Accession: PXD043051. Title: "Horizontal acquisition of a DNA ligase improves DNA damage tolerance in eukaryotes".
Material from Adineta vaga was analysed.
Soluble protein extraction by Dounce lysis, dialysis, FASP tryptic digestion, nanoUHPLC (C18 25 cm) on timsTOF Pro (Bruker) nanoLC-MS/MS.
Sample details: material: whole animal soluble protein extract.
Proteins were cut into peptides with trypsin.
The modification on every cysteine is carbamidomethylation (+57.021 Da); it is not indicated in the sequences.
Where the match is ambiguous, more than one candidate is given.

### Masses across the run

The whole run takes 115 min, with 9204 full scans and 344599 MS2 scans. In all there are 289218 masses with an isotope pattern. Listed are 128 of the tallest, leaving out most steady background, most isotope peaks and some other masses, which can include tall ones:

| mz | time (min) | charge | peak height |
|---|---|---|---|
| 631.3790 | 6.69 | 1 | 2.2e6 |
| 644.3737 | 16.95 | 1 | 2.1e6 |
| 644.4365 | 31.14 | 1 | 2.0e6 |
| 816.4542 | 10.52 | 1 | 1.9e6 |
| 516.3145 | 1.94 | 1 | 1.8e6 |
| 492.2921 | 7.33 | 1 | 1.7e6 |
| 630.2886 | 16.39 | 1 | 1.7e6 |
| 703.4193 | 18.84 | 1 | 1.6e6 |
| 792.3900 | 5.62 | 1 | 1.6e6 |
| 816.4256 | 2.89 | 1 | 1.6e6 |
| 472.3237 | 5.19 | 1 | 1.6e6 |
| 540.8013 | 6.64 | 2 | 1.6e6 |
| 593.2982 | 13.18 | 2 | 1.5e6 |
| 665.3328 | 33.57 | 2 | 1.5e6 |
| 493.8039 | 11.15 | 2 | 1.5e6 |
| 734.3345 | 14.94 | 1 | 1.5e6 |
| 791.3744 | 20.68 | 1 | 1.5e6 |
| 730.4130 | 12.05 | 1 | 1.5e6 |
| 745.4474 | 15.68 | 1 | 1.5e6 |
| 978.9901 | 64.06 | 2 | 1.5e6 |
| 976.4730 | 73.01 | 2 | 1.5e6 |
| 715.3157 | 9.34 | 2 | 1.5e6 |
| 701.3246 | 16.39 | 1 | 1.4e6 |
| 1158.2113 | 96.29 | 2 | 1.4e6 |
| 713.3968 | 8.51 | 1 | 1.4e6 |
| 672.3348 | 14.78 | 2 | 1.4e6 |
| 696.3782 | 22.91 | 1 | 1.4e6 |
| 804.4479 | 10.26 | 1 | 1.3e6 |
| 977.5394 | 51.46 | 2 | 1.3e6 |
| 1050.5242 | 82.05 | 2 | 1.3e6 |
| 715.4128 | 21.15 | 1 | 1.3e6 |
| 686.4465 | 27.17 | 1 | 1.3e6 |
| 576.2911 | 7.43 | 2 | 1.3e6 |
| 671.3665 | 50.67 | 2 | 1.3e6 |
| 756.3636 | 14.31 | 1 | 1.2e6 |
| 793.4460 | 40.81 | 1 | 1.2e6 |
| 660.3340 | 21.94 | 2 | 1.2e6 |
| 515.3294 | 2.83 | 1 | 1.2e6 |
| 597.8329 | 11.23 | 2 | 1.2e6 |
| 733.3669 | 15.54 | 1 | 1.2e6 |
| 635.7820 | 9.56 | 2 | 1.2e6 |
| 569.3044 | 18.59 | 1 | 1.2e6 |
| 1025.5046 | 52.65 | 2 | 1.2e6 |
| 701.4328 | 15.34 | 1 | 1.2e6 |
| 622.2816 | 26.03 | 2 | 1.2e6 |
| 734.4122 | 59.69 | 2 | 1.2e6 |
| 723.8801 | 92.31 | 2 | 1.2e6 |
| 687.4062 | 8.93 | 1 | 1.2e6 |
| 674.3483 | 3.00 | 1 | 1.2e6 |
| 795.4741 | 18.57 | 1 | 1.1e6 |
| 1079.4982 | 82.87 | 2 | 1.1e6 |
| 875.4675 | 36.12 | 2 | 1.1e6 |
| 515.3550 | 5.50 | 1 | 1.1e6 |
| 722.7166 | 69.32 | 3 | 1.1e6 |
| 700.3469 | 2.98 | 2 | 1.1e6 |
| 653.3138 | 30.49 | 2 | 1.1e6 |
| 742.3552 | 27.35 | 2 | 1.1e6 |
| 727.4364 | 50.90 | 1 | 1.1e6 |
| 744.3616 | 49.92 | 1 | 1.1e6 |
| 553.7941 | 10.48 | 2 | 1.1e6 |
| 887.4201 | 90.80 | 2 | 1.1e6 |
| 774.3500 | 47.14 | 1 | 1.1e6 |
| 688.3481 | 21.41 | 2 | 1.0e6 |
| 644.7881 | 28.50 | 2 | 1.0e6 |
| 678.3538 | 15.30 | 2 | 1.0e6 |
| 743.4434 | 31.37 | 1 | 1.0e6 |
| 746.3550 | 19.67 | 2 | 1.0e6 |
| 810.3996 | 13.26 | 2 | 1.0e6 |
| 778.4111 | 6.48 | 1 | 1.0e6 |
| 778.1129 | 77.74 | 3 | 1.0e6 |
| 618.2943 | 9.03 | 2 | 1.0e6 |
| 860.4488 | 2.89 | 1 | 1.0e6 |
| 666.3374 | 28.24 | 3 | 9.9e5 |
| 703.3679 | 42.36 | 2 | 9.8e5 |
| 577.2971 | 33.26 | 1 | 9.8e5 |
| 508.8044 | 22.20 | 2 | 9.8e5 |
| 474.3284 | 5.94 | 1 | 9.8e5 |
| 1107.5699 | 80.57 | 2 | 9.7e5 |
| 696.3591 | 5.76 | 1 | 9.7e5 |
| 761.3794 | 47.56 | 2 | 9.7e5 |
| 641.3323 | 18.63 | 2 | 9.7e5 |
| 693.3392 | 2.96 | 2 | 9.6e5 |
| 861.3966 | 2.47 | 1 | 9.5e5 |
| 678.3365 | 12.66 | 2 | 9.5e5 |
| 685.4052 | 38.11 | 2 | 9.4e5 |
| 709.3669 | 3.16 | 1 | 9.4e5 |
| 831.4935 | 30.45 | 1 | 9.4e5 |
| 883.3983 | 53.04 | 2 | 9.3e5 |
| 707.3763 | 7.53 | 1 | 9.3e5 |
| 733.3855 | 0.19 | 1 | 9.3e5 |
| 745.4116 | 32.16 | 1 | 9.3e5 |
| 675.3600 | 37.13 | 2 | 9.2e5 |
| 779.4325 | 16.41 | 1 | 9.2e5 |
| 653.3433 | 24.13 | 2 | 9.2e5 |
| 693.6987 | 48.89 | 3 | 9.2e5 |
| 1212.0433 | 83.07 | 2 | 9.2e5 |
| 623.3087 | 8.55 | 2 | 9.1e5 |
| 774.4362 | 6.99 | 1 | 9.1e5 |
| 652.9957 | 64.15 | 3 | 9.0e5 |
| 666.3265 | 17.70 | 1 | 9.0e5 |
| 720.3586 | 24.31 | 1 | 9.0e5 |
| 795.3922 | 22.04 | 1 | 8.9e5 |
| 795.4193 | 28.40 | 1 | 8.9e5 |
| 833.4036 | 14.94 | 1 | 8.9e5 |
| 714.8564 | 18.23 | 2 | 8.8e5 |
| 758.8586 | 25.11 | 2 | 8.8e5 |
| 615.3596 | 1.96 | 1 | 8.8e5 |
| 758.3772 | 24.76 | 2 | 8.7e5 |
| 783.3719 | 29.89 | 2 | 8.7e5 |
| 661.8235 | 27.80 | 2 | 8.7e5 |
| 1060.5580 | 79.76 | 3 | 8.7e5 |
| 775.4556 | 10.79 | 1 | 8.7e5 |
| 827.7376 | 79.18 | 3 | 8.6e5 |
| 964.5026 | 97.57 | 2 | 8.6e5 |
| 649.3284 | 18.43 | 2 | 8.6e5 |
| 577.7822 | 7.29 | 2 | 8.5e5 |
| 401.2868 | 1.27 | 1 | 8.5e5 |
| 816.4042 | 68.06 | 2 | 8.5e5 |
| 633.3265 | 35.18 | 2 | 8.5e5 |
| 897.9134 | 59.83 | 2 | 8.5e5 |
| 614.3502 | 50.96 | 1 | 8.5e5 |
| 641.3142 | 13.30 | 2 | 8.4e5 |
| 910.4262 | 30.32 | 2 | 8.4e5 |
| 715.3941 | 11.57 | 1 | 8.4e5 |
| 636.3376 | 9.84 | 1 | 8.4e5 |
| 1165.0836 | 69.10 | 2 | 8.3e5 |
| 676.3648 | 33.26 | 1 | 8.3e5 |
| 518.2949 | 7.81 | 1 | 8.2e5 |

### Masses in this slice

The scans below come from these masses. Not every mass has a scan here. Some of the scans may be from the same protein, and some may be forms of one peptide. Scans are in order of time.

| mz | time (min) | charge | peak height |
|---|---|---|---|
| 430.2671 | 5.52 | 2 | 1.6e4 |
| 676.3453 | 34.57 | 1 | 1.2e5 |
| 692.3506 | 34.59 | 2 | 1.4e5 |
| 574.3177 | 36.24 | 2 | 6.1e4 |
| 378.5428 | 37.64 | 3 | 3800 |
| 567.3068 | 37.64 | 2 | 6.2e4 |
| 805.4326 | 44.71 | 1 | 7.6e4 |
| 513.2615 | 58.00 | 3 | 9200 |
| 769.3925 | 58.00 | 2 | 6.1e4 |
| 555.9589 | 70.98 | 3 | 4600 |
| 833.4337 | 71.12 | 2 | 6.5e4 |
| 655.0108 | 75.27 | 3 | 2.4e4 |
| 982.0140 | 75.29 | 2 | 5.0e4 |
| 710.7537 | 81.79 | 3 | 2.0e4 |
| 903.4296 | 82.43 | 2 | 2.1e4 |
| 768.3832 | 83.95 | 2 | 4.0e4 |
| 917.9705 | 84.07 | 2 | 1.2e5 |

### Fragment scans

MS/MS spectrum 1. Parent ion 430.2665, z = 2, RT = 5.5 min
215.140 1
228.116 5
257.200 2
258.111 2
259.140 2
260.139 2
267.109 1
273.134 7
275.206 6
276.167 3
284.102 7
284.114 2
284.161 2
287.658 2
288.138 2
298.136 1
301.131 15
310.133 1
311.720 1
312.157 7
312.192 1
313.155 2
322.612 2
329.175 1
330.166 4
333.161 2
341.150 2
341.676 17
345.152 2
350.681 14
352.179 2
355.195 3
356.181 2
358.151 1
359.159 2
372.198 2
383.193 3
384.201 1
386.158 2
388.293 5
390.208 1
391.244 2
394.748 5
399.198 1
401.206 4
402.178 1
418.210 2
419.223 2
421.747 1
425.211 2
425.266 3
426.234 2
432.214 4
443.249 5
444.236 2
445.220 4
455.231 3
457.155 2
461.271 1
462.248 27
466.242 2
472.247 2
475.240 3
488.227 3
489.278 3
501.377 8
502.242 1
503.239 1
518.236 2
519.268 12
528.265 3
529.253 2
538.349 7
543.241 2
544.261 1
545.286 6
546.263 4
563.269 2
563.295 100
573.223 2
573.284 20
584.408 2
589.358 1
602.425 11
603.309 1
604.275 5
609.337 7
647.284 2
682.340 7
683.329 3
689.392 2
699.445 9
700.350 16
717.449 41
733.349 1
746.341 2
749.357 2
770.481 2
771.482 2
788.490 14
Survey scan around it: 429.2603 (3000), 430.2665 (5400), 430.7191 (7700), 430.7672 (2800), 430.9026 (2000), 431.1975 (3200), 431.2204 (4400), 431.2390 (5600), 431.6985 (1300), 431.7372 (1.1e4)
Match: AADTIVK(me)K (35%)
Source protein: Branched-chain-amino-acid aminotransferase (EDS130_LOCUS19810, A0A814NRB9, Adineta ricciae), if the peptide is right
Matched peaks: y6 = 717.449 | y7 = 788.490 | y5 = 602.425 | y6-H2O = 699.445 | y4 = 501.377 | DTI-H2O internal = 312.157 | y7 2+ = 394.748 | y3 = 388.293 | ADTI internal = 401.206 | DTI internal = 330.166 | b3 = 258.111 | b4 = 359.159 | y5-H2O = 584.408 | b5 = 472.247 | b4-H2O = 341.150 | y7-H2O = 770.481

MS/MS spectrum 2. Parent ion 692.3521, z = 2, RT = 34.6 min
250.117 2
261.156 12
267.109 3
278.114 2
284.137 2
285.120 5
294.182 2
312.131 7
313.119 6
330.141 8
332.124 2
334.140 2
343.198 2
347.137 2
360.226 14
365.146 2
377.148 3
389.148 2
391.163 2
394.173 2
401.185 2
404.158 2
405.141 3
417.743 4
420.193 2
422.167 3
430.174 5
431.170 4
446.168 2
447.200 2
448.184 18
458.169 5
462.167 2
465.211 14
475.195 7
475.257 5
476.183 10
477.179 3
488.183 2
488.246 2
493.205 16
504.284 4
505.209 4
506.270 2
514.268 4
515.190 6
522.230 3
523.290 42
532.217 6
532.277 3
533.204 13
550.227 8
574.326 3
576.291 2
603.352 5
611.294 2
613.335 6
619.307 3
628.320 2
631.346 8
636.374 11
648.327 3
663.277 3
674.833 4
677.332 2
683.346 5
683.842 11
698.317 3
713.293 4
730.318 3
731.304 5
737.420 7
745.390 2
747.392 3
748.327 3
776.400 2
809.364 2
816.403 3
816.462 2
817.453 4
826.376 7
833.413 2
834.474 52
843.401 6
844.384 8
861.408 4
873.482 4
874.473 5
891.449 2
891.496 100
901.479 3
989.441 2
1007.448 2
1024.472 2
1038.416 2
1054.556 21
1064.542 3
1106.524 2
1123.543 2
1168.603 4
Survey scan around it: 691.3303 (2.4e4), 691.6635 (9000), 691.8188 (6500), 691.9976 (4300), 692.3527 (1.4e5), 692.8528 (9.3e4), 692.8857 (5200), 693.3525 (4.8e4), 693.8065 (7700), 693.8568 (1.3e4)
Match: AGSNYGPTIYVNK (99%)
Source protein: Branched-chain-amino-acid aminotransferase (EDS130_LOCUS19810, A0A814NRB9, Adineta ricciae)
Matched peaks: y8 = 891.496 | y7 = 834.474 | y4 = 523.290 | y9 = 1054.556 | b5 = 493.205 | a5 = 465.211 | y3 = 360.226 | b6-NH3 = 533.204 | y2 = 261.156 | prec-NH3 2+ = 683.842 | y5 = 636.374 | b5-NH3 = 476.183 | b4 = 330.141 | b6 = 550.227 | b9-NH3 = 844.384 | y6 = 737.420 | b5-H2O = 475.195 | b4-H2O = 312.131 | b9-H2O = 843.401 | b6-H2O = 532.217 | prec-H2O 2+ = 683.346 | b8-NH3 = 731.304 | y8-NH3 = 874.473 | PTIY internal = 475.257 | b9 = 861.408 | y10 = 1168.603 | y8-H2O = 873.482 | y7 2+ = 417.743 | y7-NH3 = 817.453 | GSNY internal = 422.167 | b8 = 748.327 | b8-H2O = 730.318 | PTIYV internal = 574.326 | a6 = 522.230 | b10 = 1024.472 | SNY internal = 365.146 | NY-CO internal = 250.117 | a9 = 833.413 | y7-H2O = 816.462 | b10-NH3 = 1007.448 | SNY-H2O internal = 347.137 | y3-NH3 = 343.198 | NY internal = 278.114 | y10-NH3 2+ = 576.291 | b11-NH3 = 1106.524 | b11 = 1123.543 | y11 2+ = 628.320

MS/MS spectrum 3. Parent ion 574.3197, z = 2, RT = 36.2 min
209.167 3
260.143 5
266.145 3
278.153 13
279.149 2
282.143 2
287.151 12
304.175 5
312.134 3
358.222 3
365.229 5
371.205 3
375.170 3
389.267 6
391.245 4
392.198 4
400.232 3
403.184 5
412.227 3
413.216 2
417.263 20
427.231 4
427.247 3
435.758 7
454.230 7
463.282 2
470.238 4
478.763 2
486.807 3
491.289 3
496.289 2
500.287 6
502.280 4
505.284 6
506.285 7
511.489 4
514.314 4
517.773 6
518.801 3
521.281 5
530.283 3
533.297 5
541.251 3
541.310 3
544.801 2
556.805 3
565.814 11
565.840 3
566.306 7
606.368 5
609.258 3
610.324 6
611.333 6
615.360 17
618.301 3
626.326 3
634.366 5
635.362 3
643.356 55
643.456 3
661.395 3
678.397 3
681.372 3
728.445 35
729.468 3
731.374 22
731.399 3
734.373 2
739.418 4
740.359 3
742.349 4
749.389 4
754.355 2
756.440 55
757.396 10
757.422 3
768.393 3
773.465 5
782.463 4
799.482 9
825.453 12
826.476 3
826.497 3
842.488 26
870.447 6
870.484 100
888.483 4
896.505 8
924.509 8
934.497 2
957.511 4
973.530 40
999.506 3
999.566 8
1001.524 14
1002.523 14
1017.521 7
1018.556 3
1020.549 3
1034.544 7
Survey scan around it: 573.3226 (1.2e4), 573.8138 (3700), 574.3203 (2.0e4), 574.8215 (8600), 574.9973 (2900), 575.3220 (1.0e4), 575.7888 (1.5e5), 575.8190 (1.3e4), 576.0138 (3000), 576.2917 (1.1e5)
Match: unassigned

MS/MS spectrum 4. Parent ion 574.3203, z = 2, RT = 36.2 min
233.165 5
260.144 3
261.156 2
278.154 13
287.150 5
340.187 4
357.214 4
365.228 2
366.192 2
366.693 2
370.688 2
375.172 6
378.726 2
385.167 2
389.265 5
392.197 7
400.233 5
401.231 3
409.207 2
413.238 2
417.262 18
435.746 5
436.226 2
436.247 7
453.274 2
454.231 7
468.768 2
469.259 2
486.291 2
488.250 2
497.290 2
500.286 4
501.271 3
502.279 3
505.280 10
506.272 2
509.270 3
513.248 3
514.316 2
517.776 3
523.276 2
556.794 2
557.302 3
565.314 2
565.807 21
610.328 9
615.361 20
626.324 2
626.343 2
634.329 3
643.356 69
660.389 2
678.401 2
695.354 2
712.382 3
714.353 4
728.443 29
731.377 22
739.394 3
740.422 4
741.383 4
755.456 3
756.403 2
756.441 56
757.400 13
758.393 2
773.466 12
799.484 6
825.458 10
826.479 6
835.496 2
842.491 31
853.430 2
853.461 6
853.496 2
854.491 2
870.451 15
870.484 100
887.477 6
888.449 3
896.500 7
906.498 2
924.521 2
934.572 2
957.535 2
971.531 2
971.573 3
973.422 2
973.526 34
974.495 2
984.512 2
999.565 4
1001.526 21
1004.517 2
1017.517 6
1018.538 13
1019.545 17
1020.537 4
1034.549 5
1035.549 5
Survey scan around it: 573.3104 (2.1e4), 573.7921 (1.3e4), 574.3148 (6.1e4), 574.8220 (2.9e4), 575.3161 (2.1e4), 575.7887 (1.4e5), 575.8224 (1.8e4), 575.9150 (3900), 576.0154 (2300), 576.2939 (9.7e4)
Match: unidentified

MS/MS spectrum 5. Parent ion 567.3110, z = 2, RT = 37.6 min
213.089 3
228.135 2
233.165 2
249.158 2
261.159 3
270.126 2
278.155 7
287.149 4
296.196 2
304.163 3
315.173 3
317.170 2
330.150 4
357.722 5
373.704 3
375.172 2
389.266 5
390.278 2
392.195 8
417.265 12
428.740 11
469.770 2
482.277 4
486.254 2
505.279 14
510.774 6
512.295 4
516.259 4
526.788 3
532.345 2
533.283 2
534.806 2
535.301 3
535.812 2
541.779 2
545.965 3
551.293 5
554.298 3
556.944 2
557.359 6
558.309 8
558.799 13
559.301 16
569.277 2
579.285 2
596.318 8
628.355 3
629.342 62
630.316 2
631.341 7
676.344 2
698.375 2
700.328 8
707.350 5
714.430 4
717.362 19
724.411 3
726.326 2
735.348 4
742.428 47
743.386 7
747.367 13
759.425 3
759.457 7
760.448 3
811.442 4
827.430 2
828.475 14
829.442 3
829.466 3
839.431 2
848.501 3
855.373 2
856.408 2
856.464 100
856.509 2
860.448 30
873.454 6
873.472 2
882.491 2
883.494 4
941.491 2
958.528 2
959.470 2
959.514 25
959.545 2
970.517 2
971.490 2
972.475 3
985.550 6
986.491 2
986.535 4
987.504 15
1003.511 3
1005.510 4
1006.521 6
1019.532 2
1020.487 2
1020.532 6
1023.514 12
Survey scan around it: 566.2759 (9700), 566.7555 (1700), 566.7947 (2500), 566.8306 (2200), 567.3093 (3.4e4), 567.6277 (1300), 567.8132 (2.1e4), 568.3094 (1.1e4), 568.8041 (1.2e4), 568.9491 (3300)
Match: LFRPDLNMK (99%)
Source protein: Branched-chain-amino-acid aminotransferase (EDS130_LOCUS19810, A0A814NRB9, Adineta ricciae)
Matched peaks: b7 = 856.464 | b5 = 629.342 | b6 = 742.428 | a8 = 959.514 | y6 = 717.362 | prec-NH3 2+ isotope = 559.301 | b8 = 987.504 | a7 = 828.475 | y4 = 505.279 | prec-NH3 2+ = 558.799 | b3 = 417.265 | b7 2+ = 428.740 | y3 = 392.195 | prec-H2O 2+ = 558.309 | y6-NH3 = 700.328 | y2 = 278.155 | y8 = 1020.532 | y7 = 873.454 | y8 2+ = 510.774 | a3 = 389.266 | a6 = 714.430 | FRPD internal = 516.259 | b2 = 261.159 | b6-H2O = 724.411 | b5 2+ = 315.173 | PD internal = 213.089 | y8-NH3 = 1003.511 | a2 = 233.165 | b7-NH3 = 839.431 | y3-NH3 = 375.172 | LN internal = 228.135

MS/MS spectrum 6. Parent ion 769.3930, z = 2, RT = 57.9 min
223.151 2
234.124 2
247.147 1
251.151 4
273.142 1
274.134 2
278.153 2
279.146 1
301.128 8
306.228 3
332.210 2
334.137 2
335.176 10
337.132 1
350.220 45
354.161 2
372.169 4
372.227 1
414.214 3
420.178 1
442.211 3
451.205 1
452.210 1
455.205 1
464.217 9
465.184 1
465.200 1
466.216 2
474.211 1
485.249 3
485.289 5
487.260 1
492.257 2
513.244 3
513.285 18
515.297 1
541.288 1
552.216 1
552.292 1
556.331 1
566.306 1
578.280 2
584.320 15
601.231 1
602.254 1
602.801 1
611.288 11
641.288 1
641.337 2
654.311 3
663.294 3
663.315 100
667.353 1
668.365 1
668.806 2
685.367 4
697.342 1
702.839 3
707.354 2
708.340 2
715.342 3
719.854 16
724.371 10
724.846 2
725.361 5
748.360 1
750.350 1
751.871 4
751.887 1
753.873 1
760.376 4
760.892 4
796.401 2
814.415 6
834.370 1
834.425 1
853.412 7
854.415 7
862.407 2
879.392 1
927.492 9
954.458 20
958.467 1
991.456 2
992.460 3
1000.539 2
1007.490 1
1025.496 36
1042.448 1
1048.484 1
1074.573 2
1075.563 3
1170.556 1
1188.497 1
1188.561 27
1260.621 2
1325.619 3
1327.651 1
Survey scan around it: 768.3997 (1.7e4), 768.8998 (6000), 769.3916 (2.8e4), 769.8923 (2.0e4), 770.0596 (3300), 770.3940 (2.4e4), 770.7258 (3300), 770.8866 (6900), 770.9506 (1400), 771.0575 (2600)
Match: VLHYATELFEGMK (99%)
Source protein: Branched-chain-amino-acid aminotransferase (EDS130_LOCUS19810, A0A814NRB9, Adineta ricciae)
Matched peaks: y11 2+ = 663.315 | b3 = 350.220 | y9 = 1025.496 | y10 = 1188.561 | y8 = 954.458 | b4 = 513.285 | y12 2+ = 719.854 | b5 = 584.320 | y5 = 611.288 | y6 = 724.371 | y3 = 335.176 | y4 = 464.217 | b8 = 927.492 | HY internal = 301.128 | y7 isotope = 854.415 | y7 = 853.412 | b7 = 814.415 | a4 = 485.289 | b6 = 685.367 | LH internal = 251.151 | HYA internal = 372.169 | prec-H2O 2+ = 760.376 | y11 = 1325.619 | y11-H2O 2+ = 654.311 | LHY internal = 414.214 | LHYA internal = 485.249 | b9 = 1074.573 | b11 = 1260.621 | y2 = 278.153 | b3-H2O = 332.210 | b7-H2O = 796.401 | b6-H2O = 667.353 | y10-H2O = 1170.556 | YATE internal = 465.200 | b5-H2O = 566.306 | y9-H2O = 1007.490 | FEGM internal = 465.184

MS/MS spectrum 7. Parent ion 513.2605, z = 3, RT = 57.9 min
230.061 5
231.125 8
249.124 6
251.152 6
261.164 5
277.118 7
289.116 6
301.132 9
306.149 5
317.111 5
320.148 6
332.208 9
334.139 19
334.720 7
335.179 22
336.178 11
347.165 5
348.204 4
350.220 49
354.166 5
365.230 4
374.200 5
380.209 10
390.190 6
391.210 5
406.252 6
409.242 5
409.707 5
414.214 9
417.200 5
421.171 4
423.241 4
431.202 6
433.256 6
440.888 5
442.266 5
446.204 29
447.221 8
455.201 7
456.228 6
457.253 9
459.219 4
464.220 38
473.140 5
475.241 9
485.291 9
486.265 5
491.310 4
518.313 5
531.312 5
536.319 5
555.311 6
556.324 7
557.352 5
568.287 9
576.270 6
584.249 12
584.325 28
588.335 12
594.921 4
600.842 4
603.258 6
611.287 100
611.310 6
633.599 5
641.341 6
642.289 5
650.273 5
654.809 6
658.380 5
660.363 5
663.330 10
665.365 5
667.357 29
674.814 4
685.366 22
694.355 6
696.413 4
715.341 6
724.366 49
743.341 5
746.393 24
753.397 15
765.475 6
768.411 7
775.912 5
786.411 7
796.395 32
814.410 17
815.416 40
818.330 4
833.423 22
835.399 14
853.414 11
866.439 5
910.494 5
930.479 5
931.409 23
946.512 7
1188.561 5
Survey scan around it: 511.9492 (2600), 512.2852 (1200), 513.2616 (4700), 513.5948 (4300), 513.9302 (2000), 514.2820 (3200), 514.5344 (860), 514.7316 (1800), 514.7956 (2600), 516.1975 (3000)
Same neutral mass as scan 6, at another charge and at about the same time. Shared peaks include that scan's b6, b7, y3, y4, y5, y6, y7 and y10.
Match: VLHYATELFEGMK (99%)
Source protein: Branched-chain-amino-acid aminotransferase (EDS130_LOCUS19810, A0A814NRB9, Adineta ricciae)
Matched peaks: y5 = 611.287 | y6 = 724.366 | b3 = 350.220 | y4 = 464.220 | b7-H2O = 796.395 | b6-H2O = 667.357 | y4-H2O = 446.204 | b5 = 584.325 | y3 = 335.179 | b6 = 685.366 | FEG internal = 334.139 | b7 = 814.410 | y7-H2O = 835.399 | y7 = 853.414 | b3-H2O = 332.208 | LHY internal = 414.214 | HY internal = 301.132 | FE internal = 277.118 | a7 = 786.411 | a5 = 556.324 | LH internal = 251.152 | FE-CO internal = 249.124 | y11-NH3 2+ = 654.809 | y10 = 1188.561 | y5 2+ = 306.149

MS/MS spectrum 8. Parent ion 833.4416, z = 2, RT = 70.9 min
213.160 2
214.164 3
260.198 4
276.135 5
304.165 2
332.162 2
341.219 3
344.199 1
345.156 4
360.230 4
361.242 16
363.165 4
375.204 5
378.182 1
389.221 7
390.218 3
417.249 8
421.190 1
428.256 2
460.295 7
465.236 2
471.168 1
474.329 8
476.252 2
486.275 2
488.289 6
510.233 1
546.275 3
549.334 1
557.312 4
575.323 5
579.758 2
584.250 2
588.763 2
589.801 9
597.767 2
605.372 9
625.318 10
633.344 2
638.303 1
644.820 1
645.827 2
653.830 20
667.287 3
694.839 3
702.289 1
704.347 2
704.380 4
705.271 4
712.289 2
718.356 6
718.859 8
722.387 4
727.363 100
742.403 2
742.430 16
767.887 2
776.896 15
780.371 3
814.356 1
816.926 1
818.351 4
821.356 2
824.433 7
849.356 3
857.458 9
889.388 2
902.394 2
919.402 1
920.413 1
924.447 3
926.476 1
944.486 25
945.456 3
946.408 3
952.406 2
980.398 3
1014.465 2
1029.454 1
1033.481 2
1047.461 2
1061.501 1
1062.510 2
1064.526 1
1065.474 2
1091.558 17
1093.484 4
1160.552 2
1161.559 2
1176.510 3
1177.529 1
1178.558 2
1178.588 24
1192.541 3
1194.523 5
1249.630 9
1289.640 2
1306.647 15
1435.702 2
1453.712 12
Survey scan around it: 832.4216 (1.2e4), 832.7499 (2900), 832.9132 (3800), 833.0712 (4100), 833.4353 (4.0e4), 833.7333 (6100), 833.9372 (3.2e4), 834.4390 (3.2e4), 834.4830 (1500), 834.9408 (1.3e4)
Match: LVFGASFADHM(ox)LTIK (80%); alternatively LVFGASFADH(ox)MLTIK (20%)
Source protein: a variant or close relative of Branched-chain-amino-acid aminotransferase (EDS130_LOCUS19810, A0A814NRB9, Adineta ricciae)
Matched peaks for the leading candidate: y13 2+ = 727.363 | y8 = 944.486 | y10 = 1178.588 | y12 2+ = 653.830 | y9 = 1091.558 | y3 = 361.242 | y12 = 1306.647 | y14 2+ = 776.896 | y13 = 1453.712 | y11 2+ = 625.318 | y11 = 1249.630 | y10 2+ = 589.801 | y13-NH3 2+ = 718.859 | y4 = 474.329 | b4 = 417.249 | a5 = 460.295 | prec-H2O 2+ = 824.433 | b5 = 488.289 | y13-H2O 2+ = 718.356 | b6 = 575.323 | VFGA internal = 375.204 | FGA internal = 276.135 | b6-H2O = 557.312 | FGAS internal = 363.165 | b7 = 722.387 | y2 = 260.198 | b7-H2O = 704.380 | b3 = 360.230 | y9 2+ = 546.275 | b11 = 1192.541 | b13-H2O 2+ = 694.839 | y14-H2O 2+ = 767.887 | VFG internal = 304.165 | y10-NH3 = 1161.559 | y13-H2O = 1435.702 | y12-NH3 = 1289.640 | b2 = 213.160 | y8-H2O = 926.476 | y12-H2O 2+ = 644.820 | ADHM(ox) internal = 471.168

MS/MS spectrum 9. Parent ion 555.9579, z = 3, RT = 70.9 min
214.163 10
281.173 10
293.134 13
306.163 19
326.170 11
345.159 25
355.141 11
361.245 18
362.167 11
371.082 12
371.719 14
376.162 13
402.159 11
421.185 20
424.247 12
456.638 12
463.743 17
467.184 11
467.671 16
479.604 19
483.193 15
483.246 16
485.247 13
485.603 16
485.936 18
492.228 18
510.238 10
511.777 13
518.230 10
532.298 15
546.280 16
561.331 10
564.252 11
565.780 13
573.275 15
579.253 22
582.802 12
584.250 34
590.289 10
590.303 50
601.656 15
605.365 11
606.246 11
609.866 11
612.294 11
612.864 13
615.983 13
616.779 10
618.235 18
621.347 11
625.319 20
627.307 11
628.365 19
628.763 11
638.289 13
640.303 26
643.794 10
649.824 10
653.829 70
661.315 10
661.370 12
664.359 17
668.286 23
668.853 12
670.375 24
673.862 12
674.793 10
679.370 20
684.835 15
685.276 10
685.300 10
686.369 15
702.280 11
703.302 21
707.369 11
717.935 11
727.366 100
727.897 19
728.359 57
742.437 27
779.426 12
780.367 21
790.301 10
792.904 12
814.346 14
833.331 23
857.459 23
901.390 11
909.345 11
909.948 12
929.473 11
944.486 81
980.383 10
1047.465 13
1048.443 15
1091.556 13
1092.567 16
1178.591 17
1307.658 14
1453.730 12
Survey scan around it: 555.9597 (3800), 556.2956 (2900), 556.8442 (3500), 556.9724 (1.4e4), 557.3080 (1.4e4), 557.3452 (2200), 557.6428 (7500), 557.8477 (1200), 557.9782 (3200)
Match: LVFGASFADHM(ox)LTIK (98%)
Source protein: a variant or close relative of Branched-chain-amino-acid aminotransferase (EDS130_LOCUS19810, A0A814NRB9, Adineta ricciae)
Matched peaks: y13 2+ = 727.366 | y8 = 944.486 | y12 2+ = 653.829 | y11 2+ = 625.319 | y3 = 361.245 | y10 = 1178.591 | y8-H2O 2+ = 463.743 | y9 2+ = 546.280 | y9 isotope = 1092.567 | y13 3+ = 485.247 | y9 = 1091.556 | y13 = 1453.730

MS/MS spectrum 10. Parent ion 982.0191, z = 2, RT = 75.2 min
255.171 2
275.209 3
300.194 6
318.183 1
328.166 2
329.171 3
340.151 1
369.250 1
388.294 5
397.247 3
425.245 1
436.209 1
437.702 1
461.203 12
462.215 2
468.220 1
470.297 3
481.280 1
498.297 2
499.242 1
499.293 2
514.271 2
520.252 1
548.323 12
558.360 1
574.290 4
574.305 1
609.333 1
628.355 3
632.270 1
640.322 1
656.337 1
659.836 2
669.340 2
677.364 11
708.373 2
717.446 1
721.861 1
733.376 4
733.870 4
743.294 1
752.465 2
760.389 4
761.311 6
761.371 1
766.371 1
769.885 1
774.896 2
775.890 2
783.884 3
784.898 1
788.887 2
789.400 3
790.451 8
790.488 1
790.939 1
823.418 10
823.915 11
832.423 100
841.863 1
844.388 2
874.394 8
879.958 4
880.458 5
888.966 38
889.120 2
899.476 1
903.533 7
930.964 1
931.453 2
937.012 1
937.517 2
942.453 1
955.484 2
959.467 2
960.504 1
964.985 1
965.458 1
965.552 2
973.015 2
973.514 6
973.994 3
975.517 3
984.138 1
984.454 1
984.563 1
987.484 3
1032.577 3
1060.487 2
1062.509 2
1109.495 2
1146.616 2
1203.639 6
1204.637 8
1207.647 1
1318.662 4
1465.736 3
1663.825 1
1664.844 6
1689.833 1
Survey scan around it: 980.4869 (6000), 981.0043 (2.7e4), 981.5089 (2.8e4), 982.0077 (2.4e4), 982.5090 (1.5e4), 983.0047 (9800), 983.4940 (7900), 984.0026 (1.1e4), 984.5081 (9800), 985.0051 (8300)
Match: SVLPTFDGNELLECIKK (99%)
Source protein: Branched-chain-amino-acid aminotransferase (EDS130_LOCUS19810, A0A814NRB9, Adineta ricciae)
Matched peaks: y14 2+ = 832.423 | y15 2+ = 888.966 | y4 = 548.323 | PTFD internal = 461.203 | y14-NH3 2+ = 823.915 | y5 = 677.364 | y14-H2O 2+ = 823.418 | y6 = 790.451 | y10 isotope = 1204.637 | y7 = 903.533 | y10 = 1203.639 | prec-NH3 2+ = 973.514 | b3 = 300.194 | y15-NH3 2+ = 880.458 | y3 = 388.294 | b7 = 760.389 | y12 2+ = 733.376 | y11 = 1318.662 | y15-H2O 2+ = 879.958 | y12 = 1465.736 | y13 2+ = 783.884 | y8 = 1032.577 | y2 = 275.209 | b4 = 397.247 | a5 = 470.297 | y11 2+ = 659.836 | prec-H2O 2+ = 973.015 | b10 = 1060.487 | b5 = 498.297 | b9 = 931.453 | y9 = 1146.616 | y13-H2O 2+ = 774.896 | PTFDGN internal = 632.270 | a4 = 369.250 | y14 = 1663.825

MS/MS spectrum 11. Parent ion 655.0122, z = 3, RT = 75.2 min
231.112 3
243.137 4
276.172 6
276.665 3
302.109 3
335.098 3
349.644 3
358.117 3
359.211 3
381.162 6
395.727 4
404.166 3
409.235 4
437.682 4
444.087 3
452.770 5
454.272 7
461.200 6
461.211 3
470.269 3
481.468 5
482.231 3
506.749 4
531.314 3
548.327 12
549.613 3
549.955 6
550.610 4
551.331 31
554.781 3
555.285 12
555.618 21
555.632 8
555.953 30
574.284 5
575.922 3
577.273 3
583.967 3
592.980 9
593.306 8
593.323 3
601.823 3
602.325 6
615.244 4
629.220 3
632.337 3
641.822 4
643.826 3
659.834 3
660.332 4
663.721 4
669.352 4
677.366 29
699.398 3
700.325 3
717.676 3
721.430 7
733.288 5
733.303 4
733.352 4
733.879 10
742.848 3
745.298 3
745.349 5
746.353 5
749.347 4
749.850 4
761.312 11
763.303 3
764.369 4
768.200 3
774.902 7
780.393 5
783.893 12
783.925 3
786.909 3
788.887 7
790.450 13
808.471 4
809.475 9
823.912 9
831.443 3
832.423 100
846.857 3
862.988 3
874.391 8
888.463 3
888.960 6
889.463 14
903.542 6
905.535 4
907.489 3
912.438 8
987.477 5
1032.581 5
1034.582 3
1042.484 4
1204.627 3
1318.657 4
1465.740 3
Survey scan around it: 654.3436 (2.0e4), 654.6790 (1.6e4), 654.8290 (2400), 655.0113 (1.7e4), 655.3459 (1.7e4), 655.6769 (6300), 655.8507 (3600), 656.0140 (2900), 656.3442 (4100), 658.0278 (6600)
Same neutral mass as scan 10, in a different charge state and at about the same time. Recurring here: scan 10's y7, y8, y11, y11 2+, y12, y13 2+, y14 2+ and y15 2+.
Match: SVLPTFDGNELLECIKK (99%)
Source protein: Branched-chain-amino-acid aminotransferase (EDS130_LOCUS19810, A0A814NRB9, Adineta ricciae)
Matched peaks: y14 2+ = 832.423 | y14 3+ 2nd isotope = 555.953 | y5 = 677.366 | y14 3+ isotope = 555.618 | y6 = 790.450 | y4 = 548.327 | y13 2+ = 783.893 | y14 3+ = 555.285 | y14-NH3 2+ = 823.912 | y15 3+ = 592.980 | y13-H2O 2+ = 774.902 | y10 2+ = 602.325 | PTFD internal = 461.200 | y7 = 903.542 | y15 2+ = 888.960 | y8 = 1032.581 | y6 2+ = 395.727 | b10-H2O = 1042.484 | y5-NH3 = 660.332 | y11 = 1318.657 | y12 = 1465.740 | y11 2+ = 659.834 | y10-H2O 2+ = 593.323

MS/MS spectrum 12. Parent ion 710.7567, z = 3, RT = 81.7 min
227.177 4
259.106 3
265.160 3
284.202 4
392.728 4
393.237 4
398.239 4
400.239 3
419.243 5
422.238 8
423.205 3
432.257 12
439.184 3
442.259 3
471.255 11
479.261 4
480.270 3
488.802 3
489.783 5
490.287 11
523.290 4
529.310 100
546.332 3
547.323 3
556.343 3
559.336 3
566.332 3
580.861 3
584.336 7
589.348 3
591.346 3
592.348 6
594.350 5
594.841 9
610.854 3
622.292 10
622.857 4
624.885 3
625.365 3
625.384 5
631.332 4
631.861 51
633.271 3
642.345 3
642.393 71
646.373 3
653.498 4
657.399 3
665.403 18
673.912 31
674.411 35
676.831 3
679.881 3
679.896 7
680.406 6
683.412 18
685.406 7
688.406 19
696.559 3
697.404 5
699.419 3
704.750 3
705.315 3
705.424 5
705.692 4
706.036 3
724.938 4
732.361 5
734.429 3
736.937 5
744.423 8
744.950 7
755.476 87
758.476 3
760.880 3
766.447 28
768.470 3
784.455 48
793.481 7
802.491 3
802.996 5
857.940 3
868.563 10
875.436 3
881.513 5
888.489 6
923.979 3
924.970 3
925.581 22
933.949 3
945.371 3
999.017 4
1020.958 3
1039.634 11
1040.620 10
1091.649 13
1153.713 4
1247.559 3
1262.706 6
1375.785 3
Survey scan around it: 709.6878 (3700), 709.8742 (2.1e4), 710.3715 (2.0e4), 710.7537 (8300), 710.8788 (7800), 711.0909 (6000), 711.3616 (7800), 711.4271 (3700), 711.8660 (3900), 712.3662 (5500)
Match: KGGVELVTPPLNGLILPGVTR (99%)
Source protein: Branched-chain-amino-acid aminotransferase (EDS130_LOCUS19810, A0A814NRB9, Adineta ricciae)
Matched peaks: y5 = 529.310 | y7 = 755.476 | y6 = 642.393 | b13 2+ = 631.861 | b8 = 784.455 | y13 2+ isotope = 674.411 | y13 2+ = 673.912 | b8-H2O = 766.447 | y9 = 925.581 | b14 2+ = 688.406 | b7-H2O = 665.403 | b7 = 683.412 | b11 = 1091.649 | y4 = 432.257 | y10 = 1039.634 | b5 = 471.255 | y8 = 868.563 | b12-NH3 2+ = 594.841 | PPLN internal = 422.238 | b15 2+ = 744.950 | b6 = 584.336 | PPLNGL internal = 592.348 | b13 = 1262.706 | b10 2+ = 489.783 | b9 = 881.513 | y12 2+ = 625.384 | b12-H2O 2+ = 594.350 | LNGL internal = 398.239 | b8 2+ = 392.728 | PPLNG internal = 479.261 | b13-H2O 2+ = 622.857 | LI internal = 227.177 | y6-NH3 = 625.365 | prec-H2O 3+ = 704.750 | b14-NH3 2+ = 679.881 | y5 2+ = 265.160 | b14 = 1375.785 | b11 2+ = 546.332 | a6 = 556.343 | b6-H2O = 566.332

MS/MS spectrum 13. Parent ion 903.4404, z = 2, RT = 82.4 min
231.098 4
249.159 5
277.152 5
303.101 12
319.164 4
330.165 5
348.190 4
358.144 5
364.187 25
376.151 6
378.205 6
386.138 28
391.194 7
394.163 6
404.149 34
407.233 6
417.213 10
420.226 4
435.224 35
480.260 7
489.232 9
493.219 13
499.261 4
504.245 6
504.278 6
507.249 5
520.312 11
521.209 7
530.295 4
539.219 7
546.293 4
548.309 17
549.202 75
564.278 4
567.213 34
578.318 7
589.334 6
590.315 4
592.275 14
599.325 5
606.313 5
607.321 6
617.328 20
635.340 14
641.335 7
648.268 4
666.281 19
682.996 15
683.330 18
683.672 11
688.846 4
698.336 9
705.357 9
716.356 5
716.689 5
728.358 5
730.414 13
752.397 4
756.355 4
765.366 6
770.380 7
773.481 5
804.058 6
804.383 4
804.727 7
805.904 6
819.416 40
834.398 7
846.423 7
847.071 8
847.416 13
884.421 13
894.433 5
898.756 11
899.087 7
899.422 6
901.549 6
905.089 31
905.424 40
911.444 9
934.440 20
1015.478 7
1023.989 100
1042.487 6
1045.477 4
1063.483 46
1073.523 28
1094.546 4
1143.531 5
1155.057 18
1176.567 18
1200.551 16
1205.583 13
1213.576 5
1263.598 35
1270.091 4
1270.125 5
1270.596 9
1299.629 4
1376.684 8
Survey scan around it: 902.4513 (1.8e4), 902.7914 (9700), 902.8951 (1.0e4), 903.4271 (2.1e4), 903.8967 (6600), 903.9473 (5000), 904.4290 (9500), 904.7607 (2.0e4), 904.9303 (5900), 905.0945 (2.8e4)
Match: YITEVGTMNVFMCIK (90%)
Source protein: Branched-chain-amino-acid aminotransferase (EDS130_LOCUS19810, A0A814NRB9, Adineta ricciae)
Matched peaks: y10 = 1200.551 | y10-NH3 2+ = 592.275 | y7 = 911.444 | b4-H2O = 489.232 | y5 = 698.336 | a5 = 578.318 | y13 2+ = 765.366 | y8 = 1042.487 | b3 = 378.205 | b4 = 507.249 | a2 = 249.159 | b5 = 606.313 | b2 = 277.152 | prec-H2O 2+ = 894.433 | y9 = 1143.531 | y11 = 1299.629 | y3 = 420.226 | y13-H2O 2+ = 756.355

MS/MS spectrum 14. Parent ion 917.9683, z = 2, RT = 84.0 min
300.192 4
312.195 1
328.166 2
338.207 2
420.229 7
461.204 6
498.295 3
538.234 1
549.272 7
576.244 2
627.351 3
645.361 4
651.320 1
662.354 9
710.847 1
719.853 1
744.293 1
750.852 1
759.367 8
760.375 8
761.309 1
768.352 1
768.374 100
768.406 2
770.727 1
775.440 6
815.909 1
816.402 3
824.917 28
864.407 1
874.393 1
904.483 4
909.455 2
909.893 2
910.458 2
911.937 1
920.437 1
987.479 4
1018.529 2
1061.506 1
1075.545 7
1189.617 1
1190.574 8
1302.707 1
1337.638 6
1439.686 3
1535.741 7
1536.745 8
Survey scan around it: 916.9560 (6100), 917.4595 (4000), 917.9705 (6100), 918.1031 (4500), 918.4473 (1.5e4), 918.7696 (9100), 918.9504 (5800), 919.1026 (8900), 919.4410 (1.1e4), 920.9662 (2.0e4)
Against scan 11, this peptide measures about 128.09 Da lighter. Moved by the same mass: scan 11's y4 to 420.229 (y3 here), y5 to 549.272 (y4 here), y6 to 662.354 (y5 here), y7 to 775.440 (y6 here), y8 to 904.483 (y7 here).
Match: SVLPTFDGNELLECIK (99%)
Source protein: Branched-chain-amino-acid aminotransferase (EDS130_LOCUS19810, A0A814NRB9, Adineta ricciae)
Matched peaks: y13 2+ = 768.374 | y14 2+ = 824.917 | y5 = 662.354 | y13 isotope = 1536.745 | y10 = 1190.574 | y13-H2O 2+ = 759.367 | y13 = 1535.741 | y4 = 549.272 | y3 = 420.229 | y9 = 1075.545 | y6 = 775.440 | PTFD internal = 461.204 | y11 = 1337.638 | b6 = 645.361 | y7 = 904.483 | b3 = 300.192 | b6-H2O = 627.351 | b5 = 498.295 | y14-NH3 2+ = 816.402 | y8 = 1018.529 | prec-NH3 2+ = 909.455 | LPT internal = 312.195 | y12-H2O 2+ = 710.847 | y12 2+ = 719.853 | y14-H2O 2+ = 815.909

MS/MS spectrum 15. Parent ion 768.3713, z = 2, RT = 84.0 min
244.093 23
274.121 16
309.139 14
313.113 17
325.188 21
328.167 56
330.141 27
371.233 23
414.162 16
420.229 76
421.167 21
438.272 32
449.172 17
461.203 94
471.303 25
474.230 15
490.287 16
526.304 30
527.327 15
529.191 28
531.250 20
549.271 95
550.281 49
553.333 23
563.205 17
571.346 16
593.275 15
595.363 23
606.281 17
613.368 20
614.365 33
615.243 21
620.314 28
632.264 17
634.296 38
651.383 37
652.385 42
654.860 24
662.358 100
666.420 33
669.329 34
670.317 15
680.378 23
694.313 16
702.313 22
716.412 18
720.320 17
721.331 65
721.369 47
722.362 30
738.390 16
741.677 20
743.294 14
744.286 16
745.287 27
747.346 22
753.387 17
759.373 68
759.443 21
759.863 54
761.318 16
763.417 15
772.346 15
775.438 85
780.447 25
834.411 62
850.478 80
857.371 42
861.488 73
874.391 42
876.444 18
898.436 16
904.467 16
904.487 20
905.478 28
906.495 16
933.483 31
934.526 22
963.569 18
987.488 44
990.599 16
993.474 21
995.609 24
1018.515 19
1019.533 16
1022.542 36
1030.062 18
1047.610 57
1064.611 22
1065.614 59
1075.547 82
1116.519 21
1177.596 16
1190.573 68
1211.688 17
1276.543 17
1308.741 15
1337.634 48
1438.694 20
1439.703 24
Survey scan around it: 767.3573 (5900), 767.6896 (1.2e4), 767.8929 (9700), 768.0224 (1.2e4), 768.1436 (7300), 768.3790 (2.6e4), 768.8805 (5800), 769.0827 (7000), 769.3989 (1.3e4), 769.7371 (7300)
Compared with scan 14, this peptide measures about 299.19 Da lighter. Shared peaks include scan 14's y4, y5, y6, y7, y8, y9, y10 and y11.
Match: PTFDGNELLECIK (99%)
Source protein: Branched-chain-amino-acid aminotransferase (EDS130_LOCUS19810, A0A814NRB9, Adineta ricciae)
Matched peaks: y5 = 662.358 | y4 = 549.271 | b4 = 461.203 | y6 = 775.438 | y9 = 1075.547 | y3 = 420.229 | y10 = 1190.573 | prec-H2O 2+ = 759.373 | b3-H2O = 328.167 | prec-NH3 2+ = 759.863 | y11 = 1337.634 | b9 = 987.488 | b8-NH3 = 857.371 | b8 = 874.391 | y11 2+ = 669.329 | y12 isotope = 1439.703 | b10 = 1116.519 | b6-NH3 = 615.243 | y4-H2O = 531.250 | y12 = 1438.694 | y7 = 904.487 | y8 = 1018.515 | b6 = 632.264 | b11 = 1276.543 | b7 = 761.318 | b7-NH3 = 744.286 | b7-H2O = 743.294

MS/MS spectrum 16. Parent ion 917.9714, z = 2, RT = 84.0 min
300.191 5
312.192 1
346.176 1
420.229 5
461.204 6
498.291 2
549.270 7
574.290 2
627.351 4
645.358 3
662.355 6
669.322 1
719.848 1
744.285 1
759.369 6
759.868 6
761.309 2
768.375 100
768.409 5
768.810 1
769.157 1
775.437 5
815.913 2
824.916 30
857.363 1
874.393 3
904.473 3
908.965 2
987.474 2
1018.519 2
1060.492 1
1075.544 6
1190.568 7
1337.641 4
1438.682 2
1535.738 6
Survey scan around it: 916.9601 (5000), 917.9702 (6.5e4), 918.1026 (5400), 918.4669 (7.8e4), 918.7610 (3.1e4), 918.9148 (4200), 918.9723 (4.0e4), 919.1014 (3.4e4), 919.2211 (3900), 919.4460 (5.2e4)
Same precursor as scan 14 and at about the same time. Recurring here: that scan's y8, y9, y10, y11, y12 2+, y13, y13 2+ and y14 2+.
Match: SVLPTFDGNELLECIK (99%)
Source protein: Branched-chain-amino-acid aminotransferase (EDS130_LOCUS19810, A0A814NRB9, Adineta ricciae)
Matched peaks: y13 2+ = 768.375 | y14 2+ = 824.916 | y4 = 549.270 | y10 = 1190.568 | y13-NH3 2+ = 759.868 | y9 = 1075.544 | PTFD internal = 461.204 | y5 = 662.355 | y13-H2O 2+ = 759.369 | y13 = 1535.738 | b3 = 300.191 | y6 = 775.437 | y3 = 420.229 | y11 = 1337.641 | b6-H2O = 627.351 | b6 = 645.358 | y7 = 904.473 | y12 = 1438.682 | prec-H2O 2+ = 908.965 | b5 = 498.291 | y14-H2O 2+ = 815.913 | y8 = 1018.519 | y12 2+ = 719.848 | y11 2+ = 669.322 | b10 = 1060.492 | LPT internal = 312.192 | PTF internal = 346.176

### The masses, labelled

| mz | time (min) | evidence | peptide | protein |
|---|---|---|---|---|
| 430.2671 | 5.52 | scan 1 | AADTIVK(me)K (only a guess) | Branched-chain-amino-acid aminotransferase (A0A814NRB9), if the peptide is right |
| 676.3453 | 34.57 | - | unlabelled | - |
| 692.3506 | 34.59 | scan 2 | AGSNYGPTIYVNK | Branched-chain-amino-acid aminotransferase (A0A814NRB9) |
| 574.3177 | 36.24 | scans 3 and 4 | unlabelled | - |
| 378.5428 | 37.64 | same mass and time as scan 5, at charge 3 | LFRPDLNMK | Branched-chain-amino-acid aminotransferase (A0A814NRB9) |
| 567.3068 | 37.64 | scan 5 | LFRPDLNMK | Branched-chain-amino-acid aminotransferase (A0A814NRB9) |
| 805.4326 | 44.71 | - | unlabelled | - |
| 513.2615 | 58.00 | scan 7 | VLHYATELFEGMK | Branched-chain-amino-acid aminotransferase (A0A814NRB9) |
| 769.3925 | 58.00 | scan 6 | VLHYATELFEGMK | Branched-chain-amino-acid aminotransferase (A0A814NRB9) |
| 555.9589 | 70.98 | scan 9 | LVFGASFADHM(ox)LTIK | a variant or close relative of Branched-chain-amino-acid aminotransferase (A0A814NRB9) |
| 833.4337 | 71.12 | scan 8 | LVFGASFADHM(ox)LTIK (site uncertain) | a variant or close relative of Branched-chain-amino-acid aminotransferase (A0A814NRB9) |
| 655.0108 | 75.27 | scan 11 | SVLPTFDGNELLECIKK | Branched-chain-amino-acid aminotransferase (A0A814NRB9) |
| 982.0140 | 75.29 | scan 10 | SVLPTFDGNELLECIKK | Branched-chain-amino-acid aminotransferase (A0A814NRB9) |
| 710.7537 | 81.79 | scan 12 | KGGVELVTPPLNGLILPGVTR | Branched-chain-amino-acid aminotransferase (A0A814NRB9) |
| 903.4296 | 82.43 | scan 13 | YITEVGTMNVFMCIK | Branched-chain-amino-acid aminotransferase (A0A814NRB9) |
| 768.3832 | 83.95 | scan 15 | PTFDGNELLECIK | Branched-chain-amino-acid aminotransferase (A0A814NRB9) |
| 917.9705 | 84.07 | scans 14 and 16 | SVLPTFDGNELLECIK | Branched-chain-amino-acid aminotransferase (A0A814NRB9) |

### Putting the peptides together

- Scans 2, 5, 6, 7, 8, 9, 10, 11, 12, 13, 14, 15 and 16: 9 peptides of Branched-chain-amino-acid aminotransferase (EDS130_LOCUS19810, A0A814NRB9, Adineta ricciae) or of its close relatives. Scan 1 may belong here too.